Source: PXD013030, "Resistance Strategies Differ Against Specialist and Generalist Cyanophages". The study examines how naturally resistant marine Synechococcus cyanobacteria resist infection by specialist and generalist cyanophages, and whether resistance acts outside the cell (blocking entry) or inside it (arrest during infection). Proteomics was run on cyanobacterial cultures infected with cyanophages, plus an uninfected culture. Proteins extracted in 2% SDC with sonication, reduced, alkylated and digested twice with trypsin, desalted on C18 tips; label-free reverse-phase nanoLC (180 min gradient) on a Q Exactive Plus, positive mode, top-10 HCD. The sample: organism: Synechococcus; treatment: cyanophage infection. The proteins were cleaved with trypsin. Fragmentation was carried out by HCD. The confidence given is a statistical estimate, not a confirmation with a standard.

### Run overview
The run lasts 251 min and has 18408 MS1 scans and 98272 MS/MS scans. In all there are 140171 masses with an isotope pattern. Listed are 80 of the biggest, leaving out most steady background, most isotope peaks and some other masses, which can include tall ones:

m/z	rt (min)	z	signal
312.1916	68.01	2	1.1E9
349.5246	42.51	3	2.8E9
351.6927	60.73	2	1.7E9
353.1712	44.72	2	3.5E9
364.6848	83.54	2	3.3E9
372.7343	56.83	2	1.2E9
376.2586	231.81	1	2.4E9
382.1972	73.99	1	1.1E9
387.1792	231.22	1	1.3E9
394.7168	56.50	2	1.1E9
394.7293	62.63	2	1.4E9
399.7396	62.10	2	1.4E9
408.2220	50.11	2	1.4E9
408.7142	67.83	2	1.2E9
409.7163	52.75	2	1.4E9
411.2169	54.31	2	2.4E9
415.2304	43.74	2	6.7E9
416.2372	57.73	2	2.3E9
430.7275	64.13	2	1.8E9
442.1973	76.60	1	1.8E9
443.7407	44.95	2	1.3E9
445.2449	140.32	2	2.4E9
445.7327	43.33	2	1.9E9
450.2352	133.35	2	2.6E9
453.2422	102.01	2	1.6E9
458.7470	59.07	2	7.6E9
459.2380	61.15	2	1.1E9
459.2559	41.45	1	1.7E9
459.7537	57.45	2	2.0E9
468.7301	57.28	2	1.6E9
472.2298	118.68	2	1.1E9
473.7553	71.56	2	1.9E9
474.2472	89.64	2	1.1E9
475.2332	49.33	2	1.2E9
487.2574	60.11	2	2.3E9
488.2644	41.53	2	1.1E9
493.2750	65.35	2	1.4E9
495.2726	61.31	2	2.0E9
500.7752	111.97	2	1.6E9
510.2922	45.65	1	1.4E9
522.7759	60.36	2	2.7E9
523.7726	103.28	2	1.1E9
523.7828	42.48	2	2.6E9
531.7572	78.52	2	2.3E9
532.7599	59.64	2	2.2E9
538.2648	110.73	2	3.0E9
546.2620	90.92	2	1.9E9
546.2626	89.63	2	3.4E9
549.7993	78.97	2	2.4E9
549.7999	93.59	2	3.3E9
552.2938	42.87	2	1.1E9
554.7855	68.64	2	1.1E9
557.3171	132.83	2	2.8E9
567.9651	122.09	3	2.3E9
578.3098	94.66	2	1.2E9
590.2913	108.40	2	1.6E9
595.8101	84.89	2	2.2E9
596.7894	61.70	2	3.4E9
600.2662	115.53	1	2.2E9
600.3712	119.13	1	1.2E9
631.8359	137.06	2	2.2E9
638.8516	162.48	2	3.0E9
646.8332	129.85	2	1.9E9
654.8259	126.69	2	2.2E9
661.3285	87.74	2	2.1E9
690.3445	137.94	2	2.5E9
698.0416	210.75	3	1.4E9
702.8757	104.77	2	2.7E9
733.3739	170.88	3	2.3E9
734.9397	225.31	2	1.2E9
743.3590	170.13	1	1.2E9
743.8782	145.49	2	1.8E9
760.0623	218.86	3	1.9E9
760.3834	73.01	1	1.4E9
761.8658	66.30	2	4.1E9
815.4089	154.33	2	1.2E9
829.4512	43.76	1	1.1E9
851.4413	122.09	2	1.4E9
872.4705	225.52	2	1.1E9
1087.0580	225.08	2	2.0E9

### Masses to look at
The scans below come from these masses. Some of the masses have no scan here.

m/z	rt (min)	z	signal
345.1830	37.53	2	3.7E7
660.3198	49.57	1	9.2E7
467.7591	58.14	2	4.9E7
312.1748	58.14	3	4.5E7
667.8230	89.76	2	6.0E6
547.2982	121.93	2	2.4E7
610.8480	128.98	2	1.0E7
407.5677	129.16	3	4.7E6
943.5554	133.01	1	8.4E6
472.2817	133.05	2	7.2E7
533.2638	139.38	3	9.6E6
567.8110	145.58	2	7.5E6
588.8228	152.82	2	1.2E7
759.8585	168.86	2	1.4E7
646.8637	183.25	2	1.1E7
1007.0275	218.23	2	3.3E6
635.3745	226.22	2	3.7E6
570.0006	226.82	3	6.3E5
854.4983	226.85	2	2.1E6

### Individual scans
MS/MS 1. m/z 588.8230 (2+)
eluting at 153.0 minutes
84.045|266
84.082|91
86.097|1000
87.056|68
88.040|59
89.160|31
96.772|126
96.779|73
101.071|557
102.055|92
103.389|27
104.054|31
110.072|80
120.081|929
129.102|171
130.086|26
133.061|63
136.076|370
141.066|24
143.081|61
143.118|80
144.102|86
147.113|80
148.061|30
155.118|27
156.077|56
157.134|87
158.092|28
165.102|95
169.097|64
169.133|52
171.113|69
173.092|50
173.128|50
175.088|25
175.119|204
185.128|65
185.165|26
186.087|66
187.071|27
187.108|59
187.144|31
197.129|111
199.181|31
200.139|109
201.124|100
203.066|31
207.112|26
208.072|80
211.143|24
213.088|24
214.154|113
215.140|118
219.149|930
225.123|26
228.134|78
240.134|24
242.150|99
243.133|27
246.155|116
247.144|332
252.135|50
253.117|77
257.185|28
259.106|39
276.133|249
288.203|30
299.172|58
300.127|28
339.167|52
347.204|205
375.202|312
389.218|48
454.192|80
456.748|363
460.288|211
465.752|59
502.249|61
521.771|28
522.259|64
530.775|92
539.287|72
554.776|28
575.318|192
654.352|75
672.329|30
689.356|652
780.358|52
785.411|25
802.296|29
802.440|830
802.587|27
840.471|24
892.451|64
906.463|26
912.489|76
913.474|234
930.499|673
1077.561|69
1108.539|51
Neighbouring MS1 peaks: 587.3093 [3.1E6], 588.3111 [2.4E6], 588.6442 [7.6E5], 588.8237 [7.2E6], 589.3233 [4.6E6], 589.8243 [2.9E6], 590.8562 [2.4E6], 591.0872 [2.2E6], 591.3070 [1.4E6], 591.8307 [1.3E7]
Top candidate: VFQLNDLTAR
Est. probability: 99%
Other candidates: none in contention
Fragment annotation:
- 84.045: immonium Q-NH3
- 86.097: immonium L/I
- 87.056: immonium N
- 88.040: immonium D
- 101.071: immonium Q
- 120.081: immonium F
- 158.092: y1-NH3+
- 173.092: int(TA)
- 175.119: y1+
- 187.144: int(LT-CO)
- 197.129: int(LT-H2O)
- 200.139: int(LN-CO)
- 214.154: int(QL-CO)
- 215.140: int(LT)
- 219.149: a2+
- 228.134: int(LN)
- 242.150: int(QL)
- 246.155: y2+
- 247.144: b2+
- 276.133: int(FQ)
- 347.204: y3+
- 375.202: b3+
- 389.218: int(FQL)
- 456.748: y8-H2O++
- 460.288: y4+
- 465.752: y8++
- 530.775: y9-NH3++
- 539.287: y9++
- 575.318: y5+
- 672.329: y6-NH3+
- 689.356: y6+
- 785.411: y7-NH3+
- 802.440: y7+
- 912.489: y8-H2O+
- 913.474: b8-H2O+
- 930.499: y8+
- 1077.561: y9+

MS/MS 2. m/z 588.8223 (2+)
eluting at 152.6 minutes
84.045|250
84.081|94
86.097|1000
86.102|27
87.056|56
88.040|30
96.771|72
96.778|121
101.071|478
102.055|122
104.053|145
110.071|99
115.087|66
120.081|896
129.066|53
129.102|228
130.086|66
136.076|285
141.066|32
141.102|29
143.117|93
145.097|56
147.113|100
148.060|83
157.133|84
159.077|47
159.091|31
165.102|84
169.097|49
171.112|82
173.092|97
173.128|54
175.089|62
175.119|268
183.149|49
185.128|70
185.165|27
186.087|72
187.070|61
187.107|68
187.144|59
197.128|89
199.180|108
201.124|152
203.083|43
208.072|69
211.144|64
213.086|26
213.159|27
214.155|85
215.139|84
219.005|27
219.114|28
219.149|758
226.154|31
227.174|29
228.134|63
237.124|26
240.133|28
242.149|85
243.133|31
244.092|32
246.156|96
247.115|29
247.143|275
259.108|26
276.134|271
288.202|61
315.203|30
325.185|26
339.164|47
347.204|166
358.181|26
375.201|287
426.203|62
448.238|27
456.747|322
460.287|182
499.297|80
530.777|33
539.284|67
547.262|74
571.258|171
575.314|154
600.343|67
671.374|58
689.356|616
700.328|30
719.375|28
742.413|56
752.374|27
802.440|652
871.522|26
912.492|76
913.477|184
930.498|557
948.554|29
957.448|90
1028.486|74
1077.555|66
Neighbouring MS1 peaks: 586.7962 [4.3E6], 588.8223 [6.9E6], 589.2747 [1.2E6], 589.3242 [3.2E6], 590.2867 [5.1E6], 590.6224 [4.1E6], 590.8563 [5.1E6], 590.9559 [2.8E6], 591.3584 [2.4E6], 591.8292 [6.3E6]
Same precursor as scan 1 and at about the same time. Recurring here: scan 1's y2+, y3+, y4+, y5+, y6+, y7+, y8+ and y9++.
Top candidate: VFQLNDLTAR
Est. probability: 99%
Other candidates: none in contention
Fragment annotation:
- 84.045: immonium Q-NH3
- 86.097: immonium L/I
- 87.056: immonium N
- 88.040: immonium D
- 101.071: immonium Q
- 120.081: immonium F
- 145.097: int(TA-CO)
- 173.092: int(TA)
- 175.119: y1+
- 187.144: int(LT-CO)
- 197.128: int(LT-H2O)
- 214.155: int(QL-CO)
- 215.139: int(LT)
- 219.149: a2+
- 228.134: int(LN)
- 242.149: int(QL)
- 246.156: y2+
- 247.143: b2+
- 276.134: int(FQ)
- 347.204: y3+
- 375.201: b3+
- 456.747: y8-H2O++
- 460.287: y4+
- 530.777: y9-NH3++
- 539.284: y9++
- 575.314: y5+
- 689.356: y6+
- 700.328: b6-NH3+
- 802.440: y7+
- 912.492: y8-H2O+
- 913.477: b8-H2O+
- 930.498: y8+

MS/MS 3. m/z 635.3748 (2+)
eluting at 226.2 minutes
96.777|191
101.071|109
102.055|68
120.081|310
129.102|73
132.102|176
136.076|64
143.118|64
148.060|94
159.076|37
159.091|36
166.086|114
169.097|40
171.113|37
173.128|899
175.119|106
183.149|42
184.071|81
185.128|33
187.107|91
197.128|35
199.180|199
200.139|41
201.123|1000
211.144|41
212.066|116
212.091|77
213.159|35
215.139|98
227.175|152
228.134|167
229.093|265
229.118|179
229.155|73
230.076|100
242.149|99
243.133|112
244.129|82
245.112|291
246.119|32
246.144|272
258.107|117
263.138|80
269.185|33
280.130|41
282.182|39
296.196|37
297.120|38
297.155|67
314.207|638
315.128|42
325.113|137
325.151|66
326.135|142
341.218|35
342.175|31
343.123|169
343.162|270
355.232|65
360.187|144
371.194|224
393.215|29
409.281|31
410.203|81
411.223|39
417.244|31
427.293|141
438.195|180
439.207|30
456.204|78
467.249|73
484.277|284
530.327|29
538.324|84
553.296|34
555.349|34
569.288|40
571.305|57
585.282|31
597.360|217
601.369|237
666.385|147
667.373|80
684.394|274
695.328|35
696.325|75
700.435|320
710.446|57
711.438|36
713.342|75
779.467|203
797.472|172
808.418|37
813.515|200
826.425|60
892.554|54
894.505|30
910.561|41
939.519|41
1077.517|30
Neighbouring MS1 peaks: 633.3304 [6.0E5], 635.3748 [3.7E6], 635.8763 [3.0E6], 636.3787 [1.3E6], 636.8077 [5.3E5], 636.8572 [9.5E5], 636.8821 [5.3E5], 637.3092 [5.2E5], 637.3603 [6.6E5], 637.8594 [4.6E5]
Top candidate: TVLIQELINNI
Est. probability: 99%
Other candidates: none in contention
Fragment annotation:
- 101.071: immonium Q
- 102.055: immonium E
- 132.102: y1+
- 173.128: a2+
- 199.180: int(LI-CO)
- 201.123: b2+
- 213.159: int(VL)
- 215.139: int(EL-CO)
- 227.175: int(LI)
- 228.134: y2-H2O+
- 229.093: int(NN)
- 229.118: y2-NH3+
- 242.149: int(IQ)
- 243.133: int(EL)
- 246.144: y2+
- 258.107: int(QE)
- 296.196: b3-H2O+
- 314.207: b3+
- 341.218: int(LIN)
- 342.175: y3-H2O+
- 343.162: y3-NH3+
- 355.232: int(LIQ)
- 360.187: y3+
- 371.194: int(IQE)
- 409.281: b4-H2O+
- 427.293: b4+
- 484.277: int(LIQE)
- 538.324: b5-NH3+
- 555.349: b5+
- 666.385: b6-H2O+
- 684.394: b6+
- 779.467: b7-H2O+
- 797.472: b7+
- 826.425: y7-NH3+
- 892.554: b8-H2O+
- 910.561: b8+
- 939.519: y8-NH3+

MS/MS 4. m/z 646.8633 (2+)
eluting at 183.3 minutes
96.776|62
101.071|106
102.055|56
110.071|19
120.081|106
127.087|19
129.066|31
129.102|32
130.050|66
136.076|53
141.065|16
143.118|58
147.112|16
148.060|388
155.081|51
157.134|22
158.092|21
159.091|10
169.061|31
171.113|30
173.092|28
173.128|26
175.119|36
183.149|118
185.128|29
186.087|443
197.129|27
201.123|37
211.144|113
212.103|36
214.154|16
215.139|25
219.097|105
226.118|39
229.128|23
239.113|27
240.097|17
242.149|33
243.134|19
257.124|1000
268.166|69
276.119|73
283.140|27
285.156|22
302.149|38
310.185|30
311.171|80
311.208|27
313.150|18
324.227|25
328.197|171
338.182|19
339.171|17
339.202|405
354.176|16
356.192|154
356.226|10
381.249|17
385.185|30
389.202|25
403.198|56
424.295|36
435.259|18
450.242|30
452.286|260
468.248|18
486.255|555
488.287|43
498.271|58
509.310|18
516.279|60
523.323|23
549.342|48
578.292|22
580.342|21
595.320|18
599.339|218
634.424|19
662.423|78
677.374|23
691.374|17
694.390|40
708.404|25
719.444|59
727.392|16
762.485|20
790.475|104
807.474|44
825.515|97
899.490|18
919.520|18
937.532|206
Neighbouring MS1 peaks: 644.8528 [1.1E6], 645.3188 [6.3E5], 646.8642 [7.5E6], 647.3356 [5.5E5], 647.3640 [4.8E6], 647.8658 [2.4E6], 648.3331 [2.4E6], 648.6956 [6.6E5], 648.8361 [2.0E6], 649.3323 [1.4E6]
Top candidate: ANAVPIQLPIGAE
Est. probability: 75%
Other candidates: ANAVPIQIPIGAE [25%]
Fragment annotation (first sequence):
- 101.071: immonium Q
- 102.055: immonium E
- 129.066: int(GA)
- 130.050: y1-H2O+
- 143.118: int(AV-CO)
- 148.060: y1+
- 158.092: a2+
- 169.061: b2-NH3+
- 171.113: int(AV)
- 183.149: int(PI-CO)
- 186.087: b2+
- 197.129: int(VP)
- 211.144: int(PI)
- 214.154: int(IQ-CO)
- 219.097: y2+
- 229.128: a3+
- 239.113: b3-H2O+
- 240.097: b3-NH3+
- 242.149: int(IQ)
- 257.124: b3+
- 268.166: int(AVP)
- 276.119: y3+
- 285.156: int(NAV)
- 324.227: int(LPI)
- 328.197: a4+
- 338.182: b4-H2O+
- 339.202: int(PIQ)
- 356.192: b4+
- 381.249: int(AVPI)
- 389.202: y4+
- 452.286: int(PIQL)
- 468.248: y5-H2O+
- 486.255: y5+
- 549.342: int(PIQLP)
- 599.339: y6+
- 662.423: int(PIQLPI)
- 694.390: b7+
- 727.392: y7+
- 807.474: b8+
- 919.520: y9-H2O+
- 937.532: y9+

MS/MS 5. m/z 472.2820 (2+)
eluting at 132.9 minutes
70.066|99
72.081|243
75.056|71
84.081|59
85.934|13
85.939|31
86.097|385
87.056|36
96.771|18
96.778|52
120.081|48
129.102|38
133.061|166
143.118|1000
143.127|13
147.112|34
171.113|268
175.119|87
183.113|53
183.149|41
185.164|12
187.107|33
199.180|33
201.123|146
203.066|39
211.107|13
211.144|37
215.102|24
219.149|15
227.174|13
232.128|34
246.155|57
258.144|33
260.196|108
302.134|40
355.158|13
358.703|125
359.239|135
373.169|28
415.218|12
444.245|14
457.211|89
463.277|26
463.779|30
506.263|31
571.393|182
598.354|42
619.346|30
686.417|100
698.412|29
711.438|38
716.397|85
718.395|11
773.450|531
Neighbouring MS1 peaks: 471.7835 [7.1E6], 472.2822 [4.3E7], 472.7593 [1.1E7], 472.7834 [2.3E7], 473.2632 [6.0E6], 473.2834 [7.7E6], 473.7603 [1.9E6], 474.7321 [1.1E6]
Top candidate: GISDVLIAR
Est. probability: 99%
Other candidates: none in contention
Fragment annotation:
- 72.081: immonium V
- 86.097: immonium L/I
- 143.118: a2+
- 171.113: b2+
- 175.119: y1+
- 183.113: int(IS-H2O)
- 187.107: int(DV-CO)
- 199.180: int(LI-CO)
- 201.123: int(IS)
- 203.066: int(SD)
- 215.102: int(DV)
- 227.174: int(LI)
- 246.155: y2+
- 258.144: b3+
- 302.134: int(SDV)
- 355.158: b4-H2O+
- 359.239: y3+
- 373.169: b4+
- 415.218: int(ISDV)
- 463.277: p-H2O++
- 463.779: p-H2O++ 13C
- 571.393: y5+
- 686.417: y6+
- 698.412: b7+
- 773.450: y7+

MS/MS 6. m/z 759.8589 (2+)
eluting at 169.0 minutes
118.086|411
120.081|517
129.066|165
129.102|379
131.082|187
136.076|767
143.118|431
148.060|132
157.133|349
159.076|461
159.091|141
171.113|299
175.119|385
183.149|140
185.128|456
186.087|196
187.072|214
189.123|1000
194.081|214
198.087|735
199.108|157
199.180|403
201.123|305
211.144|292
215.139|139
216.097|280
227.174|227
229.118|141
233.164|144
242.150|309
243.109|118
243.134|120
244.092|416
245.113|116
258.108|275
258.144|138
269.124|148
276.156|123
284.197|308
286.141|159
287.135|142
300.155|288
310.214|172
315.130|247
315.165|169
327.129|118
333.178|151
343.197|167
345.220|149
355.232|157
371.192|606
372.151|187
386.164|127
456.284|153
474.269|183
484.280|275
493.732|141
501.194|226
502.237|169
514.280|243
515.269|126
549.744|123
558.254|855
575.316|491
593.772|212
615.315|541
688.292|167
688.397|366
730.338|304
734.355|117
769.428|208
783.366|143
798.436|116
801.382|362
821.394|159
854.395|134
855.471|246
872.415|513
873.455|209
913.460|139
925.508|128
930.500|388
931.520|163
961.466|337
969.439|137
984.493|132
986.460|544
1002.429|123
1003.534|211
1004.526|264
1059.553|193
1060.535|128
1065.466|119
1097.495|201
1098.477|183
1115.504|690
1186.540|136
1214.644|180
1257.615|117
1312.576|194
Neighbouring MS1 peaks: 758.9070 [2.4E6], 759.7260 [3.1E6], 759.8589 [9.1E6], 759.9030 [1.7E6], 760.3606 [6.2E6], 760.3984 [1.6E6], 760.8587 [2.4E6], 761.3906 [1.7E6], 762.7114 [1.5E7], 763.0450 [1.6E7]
Top candidate: LAGELMDAANEAGSAV
Est. probability: 99%
Other candidates: none in contention
Fragment annotation:
- 118.086: y1+
- 157.133: a2+
- 171.113: y2-H2O+
- 185.128: b2+
- 189.123: y2+
- 198.087: int(AGS-H2O)
- 216.097: int(AGS)
- 242.150: b3+
- 258.108: int(AGE)
- 258.144: y3-H2O+
- 276.156: y3+
- 287.135: int(AGSA)
- 300.155: int(GEL)
- 315.130: int(ANE)
- 315.165: y4-H2O+
- 333.178: y4+
- 343.197: a4+
- 371.192: b4+
- 372.151: int(DAAN)
- 386.164: int(AANE)
- 456.284: a5+
- 484.280: b5+
- 615.315: b6+
- 730.338: b7+
- 783.366: b8-H2O+
- 801.382: b8+
- 872.415: b9+
- 969.439: b10-NH3+
- 986.460: b10+
- 1097.495: b11-H2O+
- 1098.477: b11-NH3+
- 1115.504: b11+
- 1186.540: b12+
- 1312.576: b14-H2O+

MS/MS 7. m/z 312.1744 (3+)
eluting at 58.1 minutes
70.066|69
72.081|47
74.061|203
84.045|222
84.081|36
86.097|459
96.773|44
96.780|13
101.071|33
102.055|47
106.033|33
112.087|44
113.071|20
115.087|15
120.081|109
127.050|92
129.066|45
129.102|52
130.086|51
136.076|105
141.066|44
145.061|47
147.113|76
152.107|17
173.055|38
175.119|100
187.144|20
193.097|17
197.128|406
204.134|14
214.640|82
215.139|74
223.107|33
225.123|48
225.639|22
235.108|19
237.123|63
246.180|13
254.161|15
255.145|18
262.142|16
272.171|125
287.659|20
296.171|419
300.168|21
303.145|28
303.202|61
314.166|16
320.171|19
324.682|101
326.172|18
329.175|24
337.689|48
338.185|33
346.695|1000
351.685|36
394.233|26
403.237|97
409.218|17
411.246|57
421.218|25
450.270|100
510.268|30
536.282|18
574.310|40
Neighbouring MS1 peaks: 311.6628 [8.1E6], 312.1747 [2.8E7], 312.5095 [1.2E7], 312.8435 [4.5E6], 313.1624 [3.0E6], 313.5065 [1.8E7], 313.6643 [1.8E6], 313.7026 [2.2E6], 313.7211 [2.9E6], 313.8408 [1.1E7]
Top candidate: ELTYRPR
Est. probability: 99%
Other candidates: none in contention
Fragment annotation:
- 70.066: immonium P
- 74.061: immonium T
- 84.045: immonium E-H2O
- 86.097: immonium L/I
- 102.055: a1+
- 112.087: immonium R-NH3
- 136.076: immonium Y
- 175.119: y1+
- 214.640: y3++
- 215.139: a2+
- 225.123: b2-H2O+
- 254.161: y2-H2O+
- 255.145: y2-NH3+
- 272.171: y2+
- 287.659: y4-NH3++
- 296.171: y4++
- 320.171: int(YR)
- 326.172: b3-H2O+
- 337.689: y5-H2O++
- 338.185: y5-NH3++
- 346.695: y5++
- 394.233: y6-H2O++
- 403.237: y6++
- 411.246: y3-NH3+
- 421.218: int(TYR)
- 574.310: y4-NH3+

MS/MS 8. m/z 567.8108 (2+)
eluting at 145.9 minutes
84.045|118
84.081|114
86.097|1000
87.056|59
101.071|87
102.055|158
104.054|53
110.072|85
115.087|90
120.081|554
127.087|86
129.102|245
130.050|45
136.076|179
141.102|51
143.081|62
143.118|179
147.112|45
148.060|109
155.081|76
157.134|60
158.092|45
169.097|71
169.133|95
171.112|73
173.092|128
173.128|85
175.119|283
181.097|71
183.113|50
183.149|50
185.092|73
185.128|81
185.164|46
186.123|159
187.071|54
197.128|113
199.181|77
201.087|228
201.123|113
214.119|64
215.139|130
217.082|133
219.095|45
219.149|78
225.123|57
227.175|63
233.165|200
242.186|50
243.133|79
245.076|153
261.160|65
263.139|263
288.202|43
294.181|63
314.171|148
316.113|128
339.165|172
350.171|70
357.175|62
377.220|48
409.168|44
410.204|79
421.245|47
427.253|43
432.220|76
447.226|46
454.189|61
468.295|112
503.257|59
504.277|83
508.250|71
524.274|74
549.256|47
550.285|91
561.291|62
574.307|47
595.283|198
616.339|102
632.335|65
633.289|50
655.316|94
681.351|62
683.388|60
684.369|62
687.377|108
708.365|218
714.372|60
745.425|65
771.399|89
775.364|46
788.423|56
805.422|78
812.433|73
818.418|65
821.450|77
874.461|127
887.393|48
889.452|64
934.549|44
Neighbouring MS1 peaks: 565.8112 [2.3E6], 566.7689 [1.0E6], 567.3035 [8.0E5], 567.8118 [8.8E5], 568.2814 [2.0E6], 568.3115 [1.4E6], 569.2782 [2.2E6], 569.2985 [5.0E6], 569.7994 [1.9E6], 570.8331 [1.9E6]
Top candidate: AELLLYAADR
Est. probability: 99%
Other candidates: none in contention
Fragment annotation:
- 84.045: immonium E-H2O
- 86.097: immonium L/I
- 102.055: immonium E
- 136.076: immonium Y
- 158.092: y1-NH3+
- 173.092: a2+
- 175.119: y1+
- 201.087: b2+
- 314.171: b3+
- 427.253: b4+
- 432.220: y4+
- 595.283: y5+
- 708.365: y6+
- 821.450: y7+

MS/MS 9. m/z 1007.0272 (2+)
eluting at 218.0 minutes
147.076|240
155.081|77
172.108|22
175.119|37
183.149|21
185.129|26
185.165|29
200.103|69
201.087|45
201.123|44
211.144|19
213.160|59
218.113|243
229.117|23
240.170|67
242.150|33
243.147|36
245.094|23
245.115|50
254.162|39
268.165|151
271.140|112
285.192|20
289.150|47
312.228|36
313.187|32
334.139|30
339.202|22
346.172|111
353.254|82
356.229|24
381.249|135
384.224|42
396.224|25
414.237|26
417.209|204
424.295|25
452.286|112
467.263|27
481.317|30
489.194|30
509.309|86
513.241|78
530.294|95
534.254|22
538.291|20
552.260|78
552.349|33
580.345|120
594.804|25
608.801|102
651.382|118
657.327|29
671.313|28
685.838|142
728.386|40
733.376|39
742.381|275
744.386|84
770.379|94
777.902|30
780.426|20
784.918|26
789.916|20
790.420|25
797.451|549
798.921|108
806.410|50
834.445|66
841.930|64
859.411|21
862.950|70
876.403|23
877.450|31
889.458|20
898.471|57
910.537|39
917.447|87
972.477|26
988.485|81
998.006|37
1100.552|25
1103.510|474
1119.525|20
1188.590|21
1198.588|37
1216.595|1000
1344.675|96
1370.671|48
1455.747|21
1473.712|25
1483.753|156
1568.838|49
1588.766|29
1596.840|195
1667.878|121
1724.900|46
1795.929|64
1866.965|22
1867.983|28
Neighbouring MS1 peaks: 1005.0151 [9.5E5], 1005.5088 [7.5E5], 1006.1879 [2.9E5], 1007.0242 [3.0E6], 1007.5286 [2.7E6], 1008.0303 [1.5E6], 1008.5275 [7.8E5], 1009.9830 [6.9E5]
Top candidate: RPSGDGTVFADIPGLIAGAAQ
Est. probability: 99%
Other candidates: none in contention
Fragment annotation:
- 147.076: y1+
- 155.081: int(PG)
- 183.149: int(IP-CO)
- 185.129: int(IA)
- 200.103: y2-H2O+
- 201.087: y2-NH3+
- 201.123: int(TV)
- 211.144: int(IP)
- 218.113: y2+
- 229.117: int(DI)
- 242.150: int(IAG)
- 254.162: b2+
- 268.165: int(IPG)
- 271.140: y3-H2O+
- 289.150: y3+
- 313.187: int(IAGA)
- 334.139: int(FAD)
- 346.172: y4+
- 381.249: int(IPGL)
- 417.209: y5+
- 452.286: int(PGLIA)
- 509.309: int(PGLIAG)
- 513.241: b5+
- 530.294: y6+
- 552.260: b11++
- 608.801: b12++
- 657.327: b13++
- 671.313: b7+
- 685.838: b14++
- 733.376: b15-H2O++
- 742.381: b15++
- 770.379: b8+
- 780.426: y9-NH3+
- 789.916: b16-H2O++
- 790.420: b16-H2O++ 13C
- 797.451: y9+
- 798.921: b16++
- 834.445: b17++
- 862.950: b18++
- 889.458: b19-H2O++
- 898.471: b19++
- 910.537: y10+
- 917.447: b9+
- 988.485: b10+
- 1103.510: b11+
- 1198.588: b12-H2O+
- 1216.595: b12+
- 1370.671: b14+
- 1483.753: b15+
- 1568.838: a16+
- 1596.840: b16+
- 1667.878: b17+
- 1724.900: b18+
- 1795.929: b19+
- 1866.965: b20+
- 1867.983: b20+ 13C

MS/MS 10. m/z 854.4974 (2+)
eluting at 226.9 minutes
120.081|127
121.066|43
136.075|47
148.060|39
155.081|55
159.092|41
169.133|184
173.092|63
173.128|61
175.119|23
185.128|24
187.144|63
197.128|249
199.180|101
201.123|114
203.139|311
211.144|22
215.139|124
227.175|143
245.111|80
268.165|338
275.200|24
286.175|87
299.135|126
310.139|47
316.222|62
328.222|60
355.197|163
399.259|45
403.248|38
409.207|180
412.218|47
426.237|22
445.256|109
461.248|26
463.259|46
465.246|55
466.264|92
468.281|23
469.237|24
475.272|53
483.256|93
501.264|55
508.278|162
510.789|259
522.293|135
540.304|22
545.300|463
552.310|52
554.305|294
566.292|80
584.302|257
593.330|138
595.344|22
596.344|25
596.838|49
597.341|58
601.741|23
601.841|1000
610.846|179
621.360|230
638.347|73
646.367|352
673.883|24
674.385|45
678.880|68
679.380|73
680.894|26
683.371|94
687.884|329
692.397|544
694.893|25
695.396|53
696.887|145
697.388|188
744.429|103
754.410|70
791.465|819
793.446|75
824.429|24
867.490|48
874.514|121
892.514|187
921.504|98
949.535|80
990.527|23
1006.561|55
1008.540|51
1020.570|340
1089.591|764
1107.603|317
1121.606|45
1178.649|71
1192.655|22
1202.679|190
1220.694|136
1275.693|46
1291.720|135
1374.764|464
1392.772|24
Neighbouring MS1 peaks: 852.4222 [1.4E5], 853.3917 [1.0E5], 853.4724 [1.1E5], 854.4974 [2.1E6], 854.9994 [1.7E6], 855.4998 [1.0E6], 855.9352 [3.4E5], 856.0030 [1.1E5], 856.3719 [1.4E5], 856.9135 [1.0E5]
Top candidate: VPPDVLAVTGASLATLLA
Est. probability: 95%
Other candidates: PVPDVLAVTGASLATLLA [5%]
Fragment annotation (first sequence):
- 155.081: int(AT-H2O)
- 169.133: a2+
- 173.092: int(AT)
- 173.128: int(VT-CO)
- 185.128: y2-H2O+
- 187.144: int(TL-CO)
- 197.128: b2+
- 199.180: int(LL-CO)
- 201.123: int(VT)
- 203.139: y2+
- 215.139: int(TL)
- 227.175: int(LL)
- 268.165: int(LAT-H2O)
- 286.175: int(LAT)
- 310.139: int(PPD)
- 316.222: y3+
- 328.222: int(TLL)
- 399.259: y4-H2O+
- 409.207: b4+
- 508.278: b5+
- 522.293: int(PPDVL)
- 593.330: int(PPDVLA)
- 595.344: int(PDVLAV)
- 621.360: b6+
- 674.385: b7-H2O+
- 692.397: b7+
- 791.465: b8+
- 892.514: b9+
- 949.535: b10+
- 1020.570: b11+
- 1089.591: b12-H2O+
- 1107.603: b12+
- 1202.679: b13-H2O+
- 1220.694: b13+
- 1291.720: b14+
- 1374.764: b15-H2O+
- 1392.772: b15+

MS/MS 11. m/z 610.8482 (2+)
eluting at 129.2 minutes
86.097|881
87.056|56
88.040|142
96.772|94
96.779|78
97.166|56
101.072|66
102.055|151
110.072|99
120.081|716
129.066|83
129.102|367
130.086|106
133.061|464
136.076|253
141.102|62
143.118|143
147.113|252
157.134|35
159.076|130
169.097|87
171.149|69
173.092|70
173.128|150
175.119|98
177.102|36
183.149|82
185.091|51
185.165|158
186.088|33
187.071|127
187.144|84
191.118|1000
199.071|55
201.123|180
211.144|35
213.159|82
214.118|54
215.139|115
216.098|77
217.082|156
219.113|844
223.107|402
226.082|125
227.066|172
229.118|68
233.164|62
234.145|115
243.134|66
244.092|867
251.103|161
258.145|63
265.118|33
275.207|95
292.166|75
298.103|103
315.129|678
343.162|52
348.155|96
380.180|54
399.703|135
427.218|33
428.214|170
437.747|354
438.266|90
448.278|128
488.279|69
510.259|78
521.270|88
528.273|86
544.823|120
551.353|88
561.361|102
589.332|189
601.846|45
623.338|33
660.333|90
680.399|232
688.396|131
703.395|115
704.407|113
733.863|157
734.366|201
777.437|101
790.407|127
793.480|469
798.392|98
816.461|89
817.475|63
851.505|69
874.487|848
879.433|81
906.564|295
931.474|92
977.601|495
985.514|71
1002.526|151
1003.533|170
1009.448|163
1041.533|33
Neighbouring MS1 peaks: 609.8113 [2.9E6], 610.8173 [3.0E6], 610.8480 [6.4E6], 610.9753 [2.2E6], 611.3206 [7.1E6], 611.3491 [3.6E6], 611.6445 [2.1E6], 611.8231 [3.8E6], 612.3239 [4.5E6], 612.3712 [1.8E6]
Top candidate: DQALLELYKK
Est. probability: 99%
Other candidates: none in contention
Fragment annotation:
- 86.097: immonium L/I
- 88.040: a1+
- 101.072: immonium Q
- 102.055: immonium E
- 129.102: y1-H2O+
- 130.086: y1-NH3+
- 136.076: immonium Y
- 147.113: y1+
- 216.098: a2+
- 226.082: b2-H2O+
- 227.066: b2-NH3+
- 244.092: b2+
- 275.207: y2+
- 298.103: b3-NH3+
- 315.129: b3+
- 428.214: b4+
- 438.266: y3+
- 544.823: y9-NH3++
- 551.353: y4+
- 601.846: p-H2O++
- 680.399: y5+
- 793.480: y6+
- 906.564: y7+
- 977.601: y8+

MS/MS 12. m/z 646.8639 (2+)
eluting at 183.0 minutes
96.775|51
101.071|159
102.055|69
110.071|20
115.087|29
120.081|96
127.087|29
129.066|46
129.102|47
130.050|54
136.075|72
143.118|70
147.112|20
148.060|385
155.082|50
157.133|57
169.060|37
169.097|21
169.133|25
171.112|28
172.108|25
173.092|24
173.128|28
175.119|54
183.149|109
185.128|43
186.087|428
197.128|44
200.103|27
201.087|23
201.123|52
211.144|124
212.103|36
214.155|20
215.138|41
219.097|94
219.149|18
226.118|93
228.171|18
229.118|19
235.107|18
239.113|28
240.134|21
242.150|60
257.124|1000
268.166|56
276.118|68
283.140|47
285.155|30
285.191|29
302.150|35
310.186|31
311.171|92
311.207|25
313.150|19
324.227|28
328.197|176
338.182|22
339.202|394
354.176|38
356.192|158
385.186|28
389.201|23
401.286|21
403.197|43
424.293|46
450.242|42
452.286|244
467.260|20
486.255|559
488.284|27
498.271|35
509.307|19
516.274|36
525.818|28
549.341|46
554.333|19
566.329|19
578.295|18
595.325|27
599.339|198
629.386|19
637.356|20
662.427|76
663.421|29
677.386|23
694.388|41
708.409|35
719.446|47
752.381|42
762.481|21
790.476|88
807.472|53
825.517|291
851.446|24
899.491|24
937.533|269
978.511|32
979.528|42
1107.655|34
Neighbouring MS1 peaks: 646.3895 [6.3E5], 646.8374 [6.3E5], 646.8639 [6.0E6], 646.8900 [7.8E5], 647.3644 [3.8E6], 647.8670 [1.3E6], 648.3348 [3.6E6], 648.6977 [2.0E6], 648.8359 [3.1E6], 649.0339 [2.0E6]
Top candidate: ANAVPIQLPIGAE
Est. probability: 75%
Other candidates: ANAVPIQIPIGAE [25%]
Fragment annotation (first sequence):
- 101.071: immonium Q
- 102.055: immonium E
- 129.066: int(GA)
- 130.050: y1-H2O+
- 143.118: int(AV-CO)
- 148.060: y1+
- 169.060: b2-NH3+
- 169.133: int(VP-CO)
- 171.112: int(AV)
- 183.149: int(PI-CO)
- 186.087: b2+
- 197.128: int(VP)
- 201.087: y2-H2O+
- 211.144: int(PI)
- 214.155: int(IQ-CO)
- 219.097: y2+
- 239.113: b3-H2O+
- 242.150: int(IQ)
- 257.124: b3+
- 268.166: int(AVP)
- 276.118: y3+
- 285.155: int(NAV)
- 324.227: int(LPI)
- 328.197: a4+
- 338.182: b4-H2O+
- 339.202: int(PIQ)
- 356.192: b4+
- 389.201: y4+
- 452.286: int(PIQL)
- 486.255: y5+
- 549.341: int(PIQLP)
- 566.329: b6+
- 599.339: y6+
- 662.427: int(PIQLPI)
- 694.388: b7+
- 807.472: b8+
- 937.533: y9+

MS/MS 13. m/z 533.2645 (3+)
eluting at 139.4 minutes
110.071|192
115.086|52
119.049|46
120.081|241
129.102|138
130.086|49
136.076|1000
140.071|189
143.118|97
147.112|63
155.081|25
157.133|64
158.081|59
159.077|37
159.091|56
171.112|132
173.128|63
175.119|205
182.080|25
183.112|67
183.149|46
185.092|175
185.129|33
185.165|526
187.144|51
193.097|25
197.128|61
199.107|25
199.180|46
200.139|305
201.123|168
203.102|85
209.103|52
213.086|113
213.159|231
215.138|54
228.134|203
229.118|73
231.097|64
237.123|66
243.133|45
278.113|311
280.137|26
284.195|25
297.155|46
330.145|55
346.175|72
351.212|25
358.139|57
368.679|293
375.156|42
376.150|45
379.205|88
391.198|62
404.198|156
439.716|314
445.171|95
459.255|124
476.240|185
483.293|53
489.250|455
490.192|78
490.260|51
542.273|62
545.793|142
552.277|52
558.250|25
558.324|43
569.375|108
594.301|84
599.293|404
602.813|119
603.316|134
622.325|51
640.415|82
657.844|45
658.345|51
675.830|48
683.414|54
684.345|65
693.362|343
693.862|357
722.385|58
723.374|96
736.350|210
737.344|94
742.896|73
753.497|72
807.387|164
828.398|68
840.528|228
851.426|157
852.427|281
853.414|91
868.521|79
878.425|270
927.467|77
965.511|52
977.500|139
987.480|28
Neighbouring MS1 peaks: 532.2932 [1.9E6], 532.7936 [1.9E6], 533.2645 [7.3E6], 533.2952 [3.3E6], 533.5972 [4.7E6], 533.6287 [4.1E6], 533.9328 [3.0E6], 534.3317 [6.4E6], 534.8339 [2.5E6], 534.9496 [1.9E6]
Top candidate: ETYNIVAAHGYFGR
Est. probability: 99%
Other candidates: none in contention
Fragment annotation:
- 110.071: immonium H
- 120.081: immonium F
- 136.076: immonium Y
- 143.118: int(VA-CO)
- 171.112: int(VA)
- 175.119: y1+
- 185.165: int(IV-CO)
- 200.139: int(NI-CO)
- 203.102: a2+
- 209.103: int(AH)
- 213.086: b2-H2O+
- 213.159: int(IV)
- 228.134: int(NI)
- 231.097: b2+
- 278.113: int(YN)
- 284.195: int(IVA)
- 368.679: y6++
- 376.150: b3-H2O+
- 379.205: y3+
- 391.198: int(YNI)
- 404.198: y7++
- 439.716: y8++
- 489.250: y9++
- 490.192: b4-H2O+
- 542.273: y4+
- 545.793: y10++
- 594.301: y11-NH3++
- 599.293: y5+
- 602.813: y11++
- 603.316: y11++ 13C
- 675.830: y12-NH3++
- 684.345: y12++
- 736.350: y6+
- 807.387: y7+
- 878.425: y8+
- 977.500: y9+

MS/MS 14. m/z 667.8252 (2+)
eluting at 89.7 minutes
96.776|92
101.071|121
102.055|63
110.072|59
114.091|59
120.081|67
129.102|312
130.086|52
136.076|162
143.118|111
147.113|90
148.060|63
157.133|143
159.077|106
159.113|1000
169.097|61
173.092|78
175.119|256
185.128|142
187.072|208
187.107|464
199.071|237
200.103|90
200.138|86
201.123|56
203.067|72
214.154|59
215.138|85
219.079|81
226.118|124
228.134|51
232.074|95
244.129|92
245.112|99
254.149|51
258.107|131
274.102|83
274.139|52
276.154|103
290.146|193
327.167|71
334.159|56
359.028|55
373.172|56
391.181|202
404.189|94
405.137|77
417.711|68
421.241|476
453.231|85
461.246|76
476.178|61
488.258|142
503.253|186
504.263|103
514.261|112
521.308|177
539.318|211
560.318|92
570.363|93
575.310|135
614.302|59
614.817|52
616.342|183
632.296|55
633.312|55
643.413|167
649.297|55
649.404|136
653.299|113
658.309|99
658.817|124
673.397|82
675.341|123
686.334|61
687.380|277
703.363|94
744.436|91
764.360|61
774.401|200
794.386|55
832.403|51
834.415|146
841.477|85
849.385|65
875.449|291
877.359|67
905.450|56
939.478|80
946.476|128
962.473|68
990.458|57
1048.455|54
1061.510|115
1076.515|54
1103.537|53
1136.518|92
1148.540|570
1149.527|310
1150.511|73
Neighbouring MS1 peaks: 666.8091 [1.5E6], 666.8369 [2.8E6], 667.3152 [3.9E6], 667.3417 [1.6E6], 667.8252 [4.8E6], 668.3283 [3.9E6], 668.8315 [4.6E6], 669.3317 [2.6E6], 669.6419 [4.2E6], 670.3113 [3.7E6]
Top candidate: SVSDATAQAIDKE
Est. probability: 99%
Other candidates: none in contention
Fragment annotation:
- 101.071: immonium Q
- 102.055: immonium E
- 148.060: y1+
- 159.113: a2+
- 169.097: b2-H2O+
- 187.107: b2+
- 226.118: int(ATA-H2O)
- 244.129: int(ATA)
- 274.102: int(SDA)
- 274.139: b3+
- 276.154: y2+
- 373.172: y3-H2O+
- 391.181: y3+
- 504.263: y4+
- 575.310: y5+
- 632.296: b7+
- 658.817: p-H2O++
- 686.334: y6-NH3+
- 703.363: y6+
- 774.401: y7+
- 875.449: y8+
- 946.476: y9+
- 1061.510: y10+
- 1148.540: y11+

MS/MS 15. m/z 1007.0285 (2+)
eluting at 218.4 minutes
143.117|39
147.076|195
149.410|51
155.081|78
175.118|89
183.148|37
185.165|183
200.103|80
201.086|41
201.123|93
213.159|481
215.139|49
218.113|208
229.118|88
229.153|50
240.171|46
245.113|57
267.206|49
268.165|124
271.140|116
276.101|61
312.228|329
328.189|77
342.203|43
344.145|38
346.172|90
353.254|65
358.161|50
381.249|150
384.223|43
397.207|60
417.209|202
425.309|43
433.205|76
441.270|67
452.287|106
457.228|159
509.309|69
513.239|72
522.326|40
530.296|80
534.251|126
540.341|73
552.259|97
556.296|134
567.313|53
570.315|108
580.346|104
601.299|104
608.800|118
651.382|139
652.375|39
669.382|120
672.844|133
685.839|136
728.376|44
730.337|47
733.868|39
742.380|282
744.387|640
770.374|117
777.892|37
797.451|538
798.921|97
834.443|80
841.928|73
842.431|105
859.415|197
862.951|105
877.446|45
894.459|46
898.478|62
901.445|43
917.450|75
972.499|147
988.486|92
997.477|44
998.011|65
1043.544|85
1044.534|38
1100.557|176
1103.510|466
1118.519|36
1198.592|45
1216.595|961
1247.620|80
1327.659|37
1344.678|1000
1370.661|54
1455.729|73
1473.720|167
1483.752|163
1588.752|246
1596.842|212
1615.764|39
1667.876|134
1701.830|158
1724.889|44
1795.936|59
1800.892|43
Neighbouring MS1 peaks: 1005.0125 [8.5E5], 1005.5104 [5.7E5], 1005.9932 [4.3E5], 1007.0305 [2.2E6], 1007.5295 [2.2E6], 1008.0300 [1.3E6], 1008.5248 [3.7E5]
The same precursor as scan 9 and at about the same time. The peaks in common include scan 9's b19+, b19++, y1+, y2+, y4+, y5+, y6+ and y9+.
Top candidate: RPSGDGTVFADIPGLIAGAAQ
Est. probability: 99%
Other candidates: none in contention
Fragment annotation:
- 147.076: y1+
- 200.103: y2-H2O+
- 201.086: y2-NH3+
- 218.113: y2+
- 268.165: int(IPG)
- 271.140: y3-H2O+
- 346.172: y4+
- 381.249: int(IPGL)
- 397.207: int(ADIP)
- 417.209: y5+
- 433.205: int(VFAD)
- 452.287: int(PGLIA)
- 509.309: int(PGLIAG)
- 513.239: b5+
- 530.296: y6+
- 552.259: b11++
- 608.800: b12++
- 685.839: b14++
- 733.868: b15-NH3++
- 742.380: b15++
- 770.374: b8+
- 797.451: y9+
- 798.921: b16++
- 834.443: b17++
- 862.951: b18++
- 898.478: b19++
- 917.450: b9+
- 988.486: b10+
- 998.011: p-H2O++
- 1103.510: b11+
- 1198.592: b12-H2O+
- 1216.595: b12+
- 1370.661: b14+
- 1483.752: b15+
- 1596.842: b16+
- 1667.876: b17+
- 1724.889: b18+
- 1795.936: b19+

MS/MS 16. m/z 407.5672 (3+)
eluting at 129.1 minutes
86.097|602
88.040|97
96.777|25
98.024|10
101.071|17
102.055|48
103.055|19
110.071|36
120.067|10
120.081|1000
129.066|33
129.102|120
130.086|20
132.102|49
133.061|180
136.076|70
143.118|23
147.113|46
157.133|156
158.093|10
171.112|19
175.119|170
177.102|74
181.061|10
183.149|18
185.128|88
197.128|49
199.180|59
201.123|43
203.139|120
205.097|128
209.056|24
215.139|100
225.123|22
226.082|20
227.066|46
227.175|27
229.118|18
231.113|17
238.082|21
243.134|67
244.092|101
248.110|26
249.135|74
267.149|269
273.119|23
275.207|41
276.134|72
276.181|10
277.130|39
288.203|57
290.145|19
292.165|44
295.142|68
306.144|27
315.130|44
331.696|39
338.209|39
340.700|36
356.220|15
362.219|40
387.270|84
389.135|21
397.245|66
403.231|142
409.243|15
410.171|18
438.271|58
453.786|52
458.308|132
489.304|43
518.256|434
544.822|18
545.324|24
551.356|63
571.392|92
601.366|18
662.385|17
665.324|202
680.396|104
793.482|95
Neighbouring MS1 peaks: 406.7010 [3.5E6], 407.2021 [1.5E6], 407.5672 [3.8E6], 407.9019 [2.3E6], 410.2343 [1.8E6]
Same neutral mass as scan 11, at another charge and at about the same time. Recurring here: that scan's b2+, b3+, y1+, y2+, y3+, y4+, y5+ and y6+.
Top candidate: DQALLELYKK
Est. probability: 99%
Other candidates: none in contention
Fragment annotation:
- 86.097: immonium L/I
- 88.040: a1+
- 101.071: immonium Q
- 102.055: immonium E
- 129.102: y1-H2O+
- 130.086: y1-NH3+
- 136.076: immonium Y
- 147.113: y1+
- 226.082: b2-H2O+
- 227.066: b2-NH3+
- 244.092: b2+
- 275.207: y2+
- 276.181: y4++
- 315.130: b3+
- 331.696: y5-H2O++
- 338.209: int(LLE-H2O)
- 340.700: y5++
- 356.220: int(LLE)
- 397.245: y6++
- 438.271: y3+
- 453.786: y7++
- 489.304: y8++
- 544.822: y9-NH3++
- 545.324: y9-NH3++ 13C
- 551.356: y4+
- 662.385: y5-H2O+
- 680.396: y5+
- 793.482: y6+

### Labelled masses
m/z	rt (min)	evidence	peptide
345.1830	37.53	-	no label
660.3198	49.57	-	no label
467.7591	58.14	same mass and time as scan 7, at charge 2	ELTYRPR
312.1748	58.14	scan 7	ELTYRPR
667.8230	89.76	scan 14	SVSDATAQAIDKE
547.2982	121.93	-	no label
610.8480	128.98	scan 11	DQALLELYKK
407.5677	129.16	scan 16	DQALLELYKK
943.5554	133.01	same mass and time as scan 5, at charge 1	GISDVLIAR
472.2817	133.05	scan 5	GISDVLIAR
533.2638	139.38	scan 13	ETYNIVAAHGYFGR
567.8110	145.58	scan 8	AELLLYAADR
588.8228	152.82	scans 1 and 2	VFQLNDLTAR
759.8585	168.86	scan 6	LAGELMDAANEAGSAV
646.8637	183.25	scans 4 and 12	ANAVPIQLPIGAE (I or L uncertain)
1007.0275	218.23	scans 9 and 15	RPSGDGTVFADIPGLIAGAAQ
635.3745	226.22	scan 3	TVLIQELINNI
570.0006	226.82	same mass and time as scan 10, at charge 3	VPPDVLAVTGASLATLLA
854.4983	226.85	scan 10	VPPDVLAVTGASLATLLA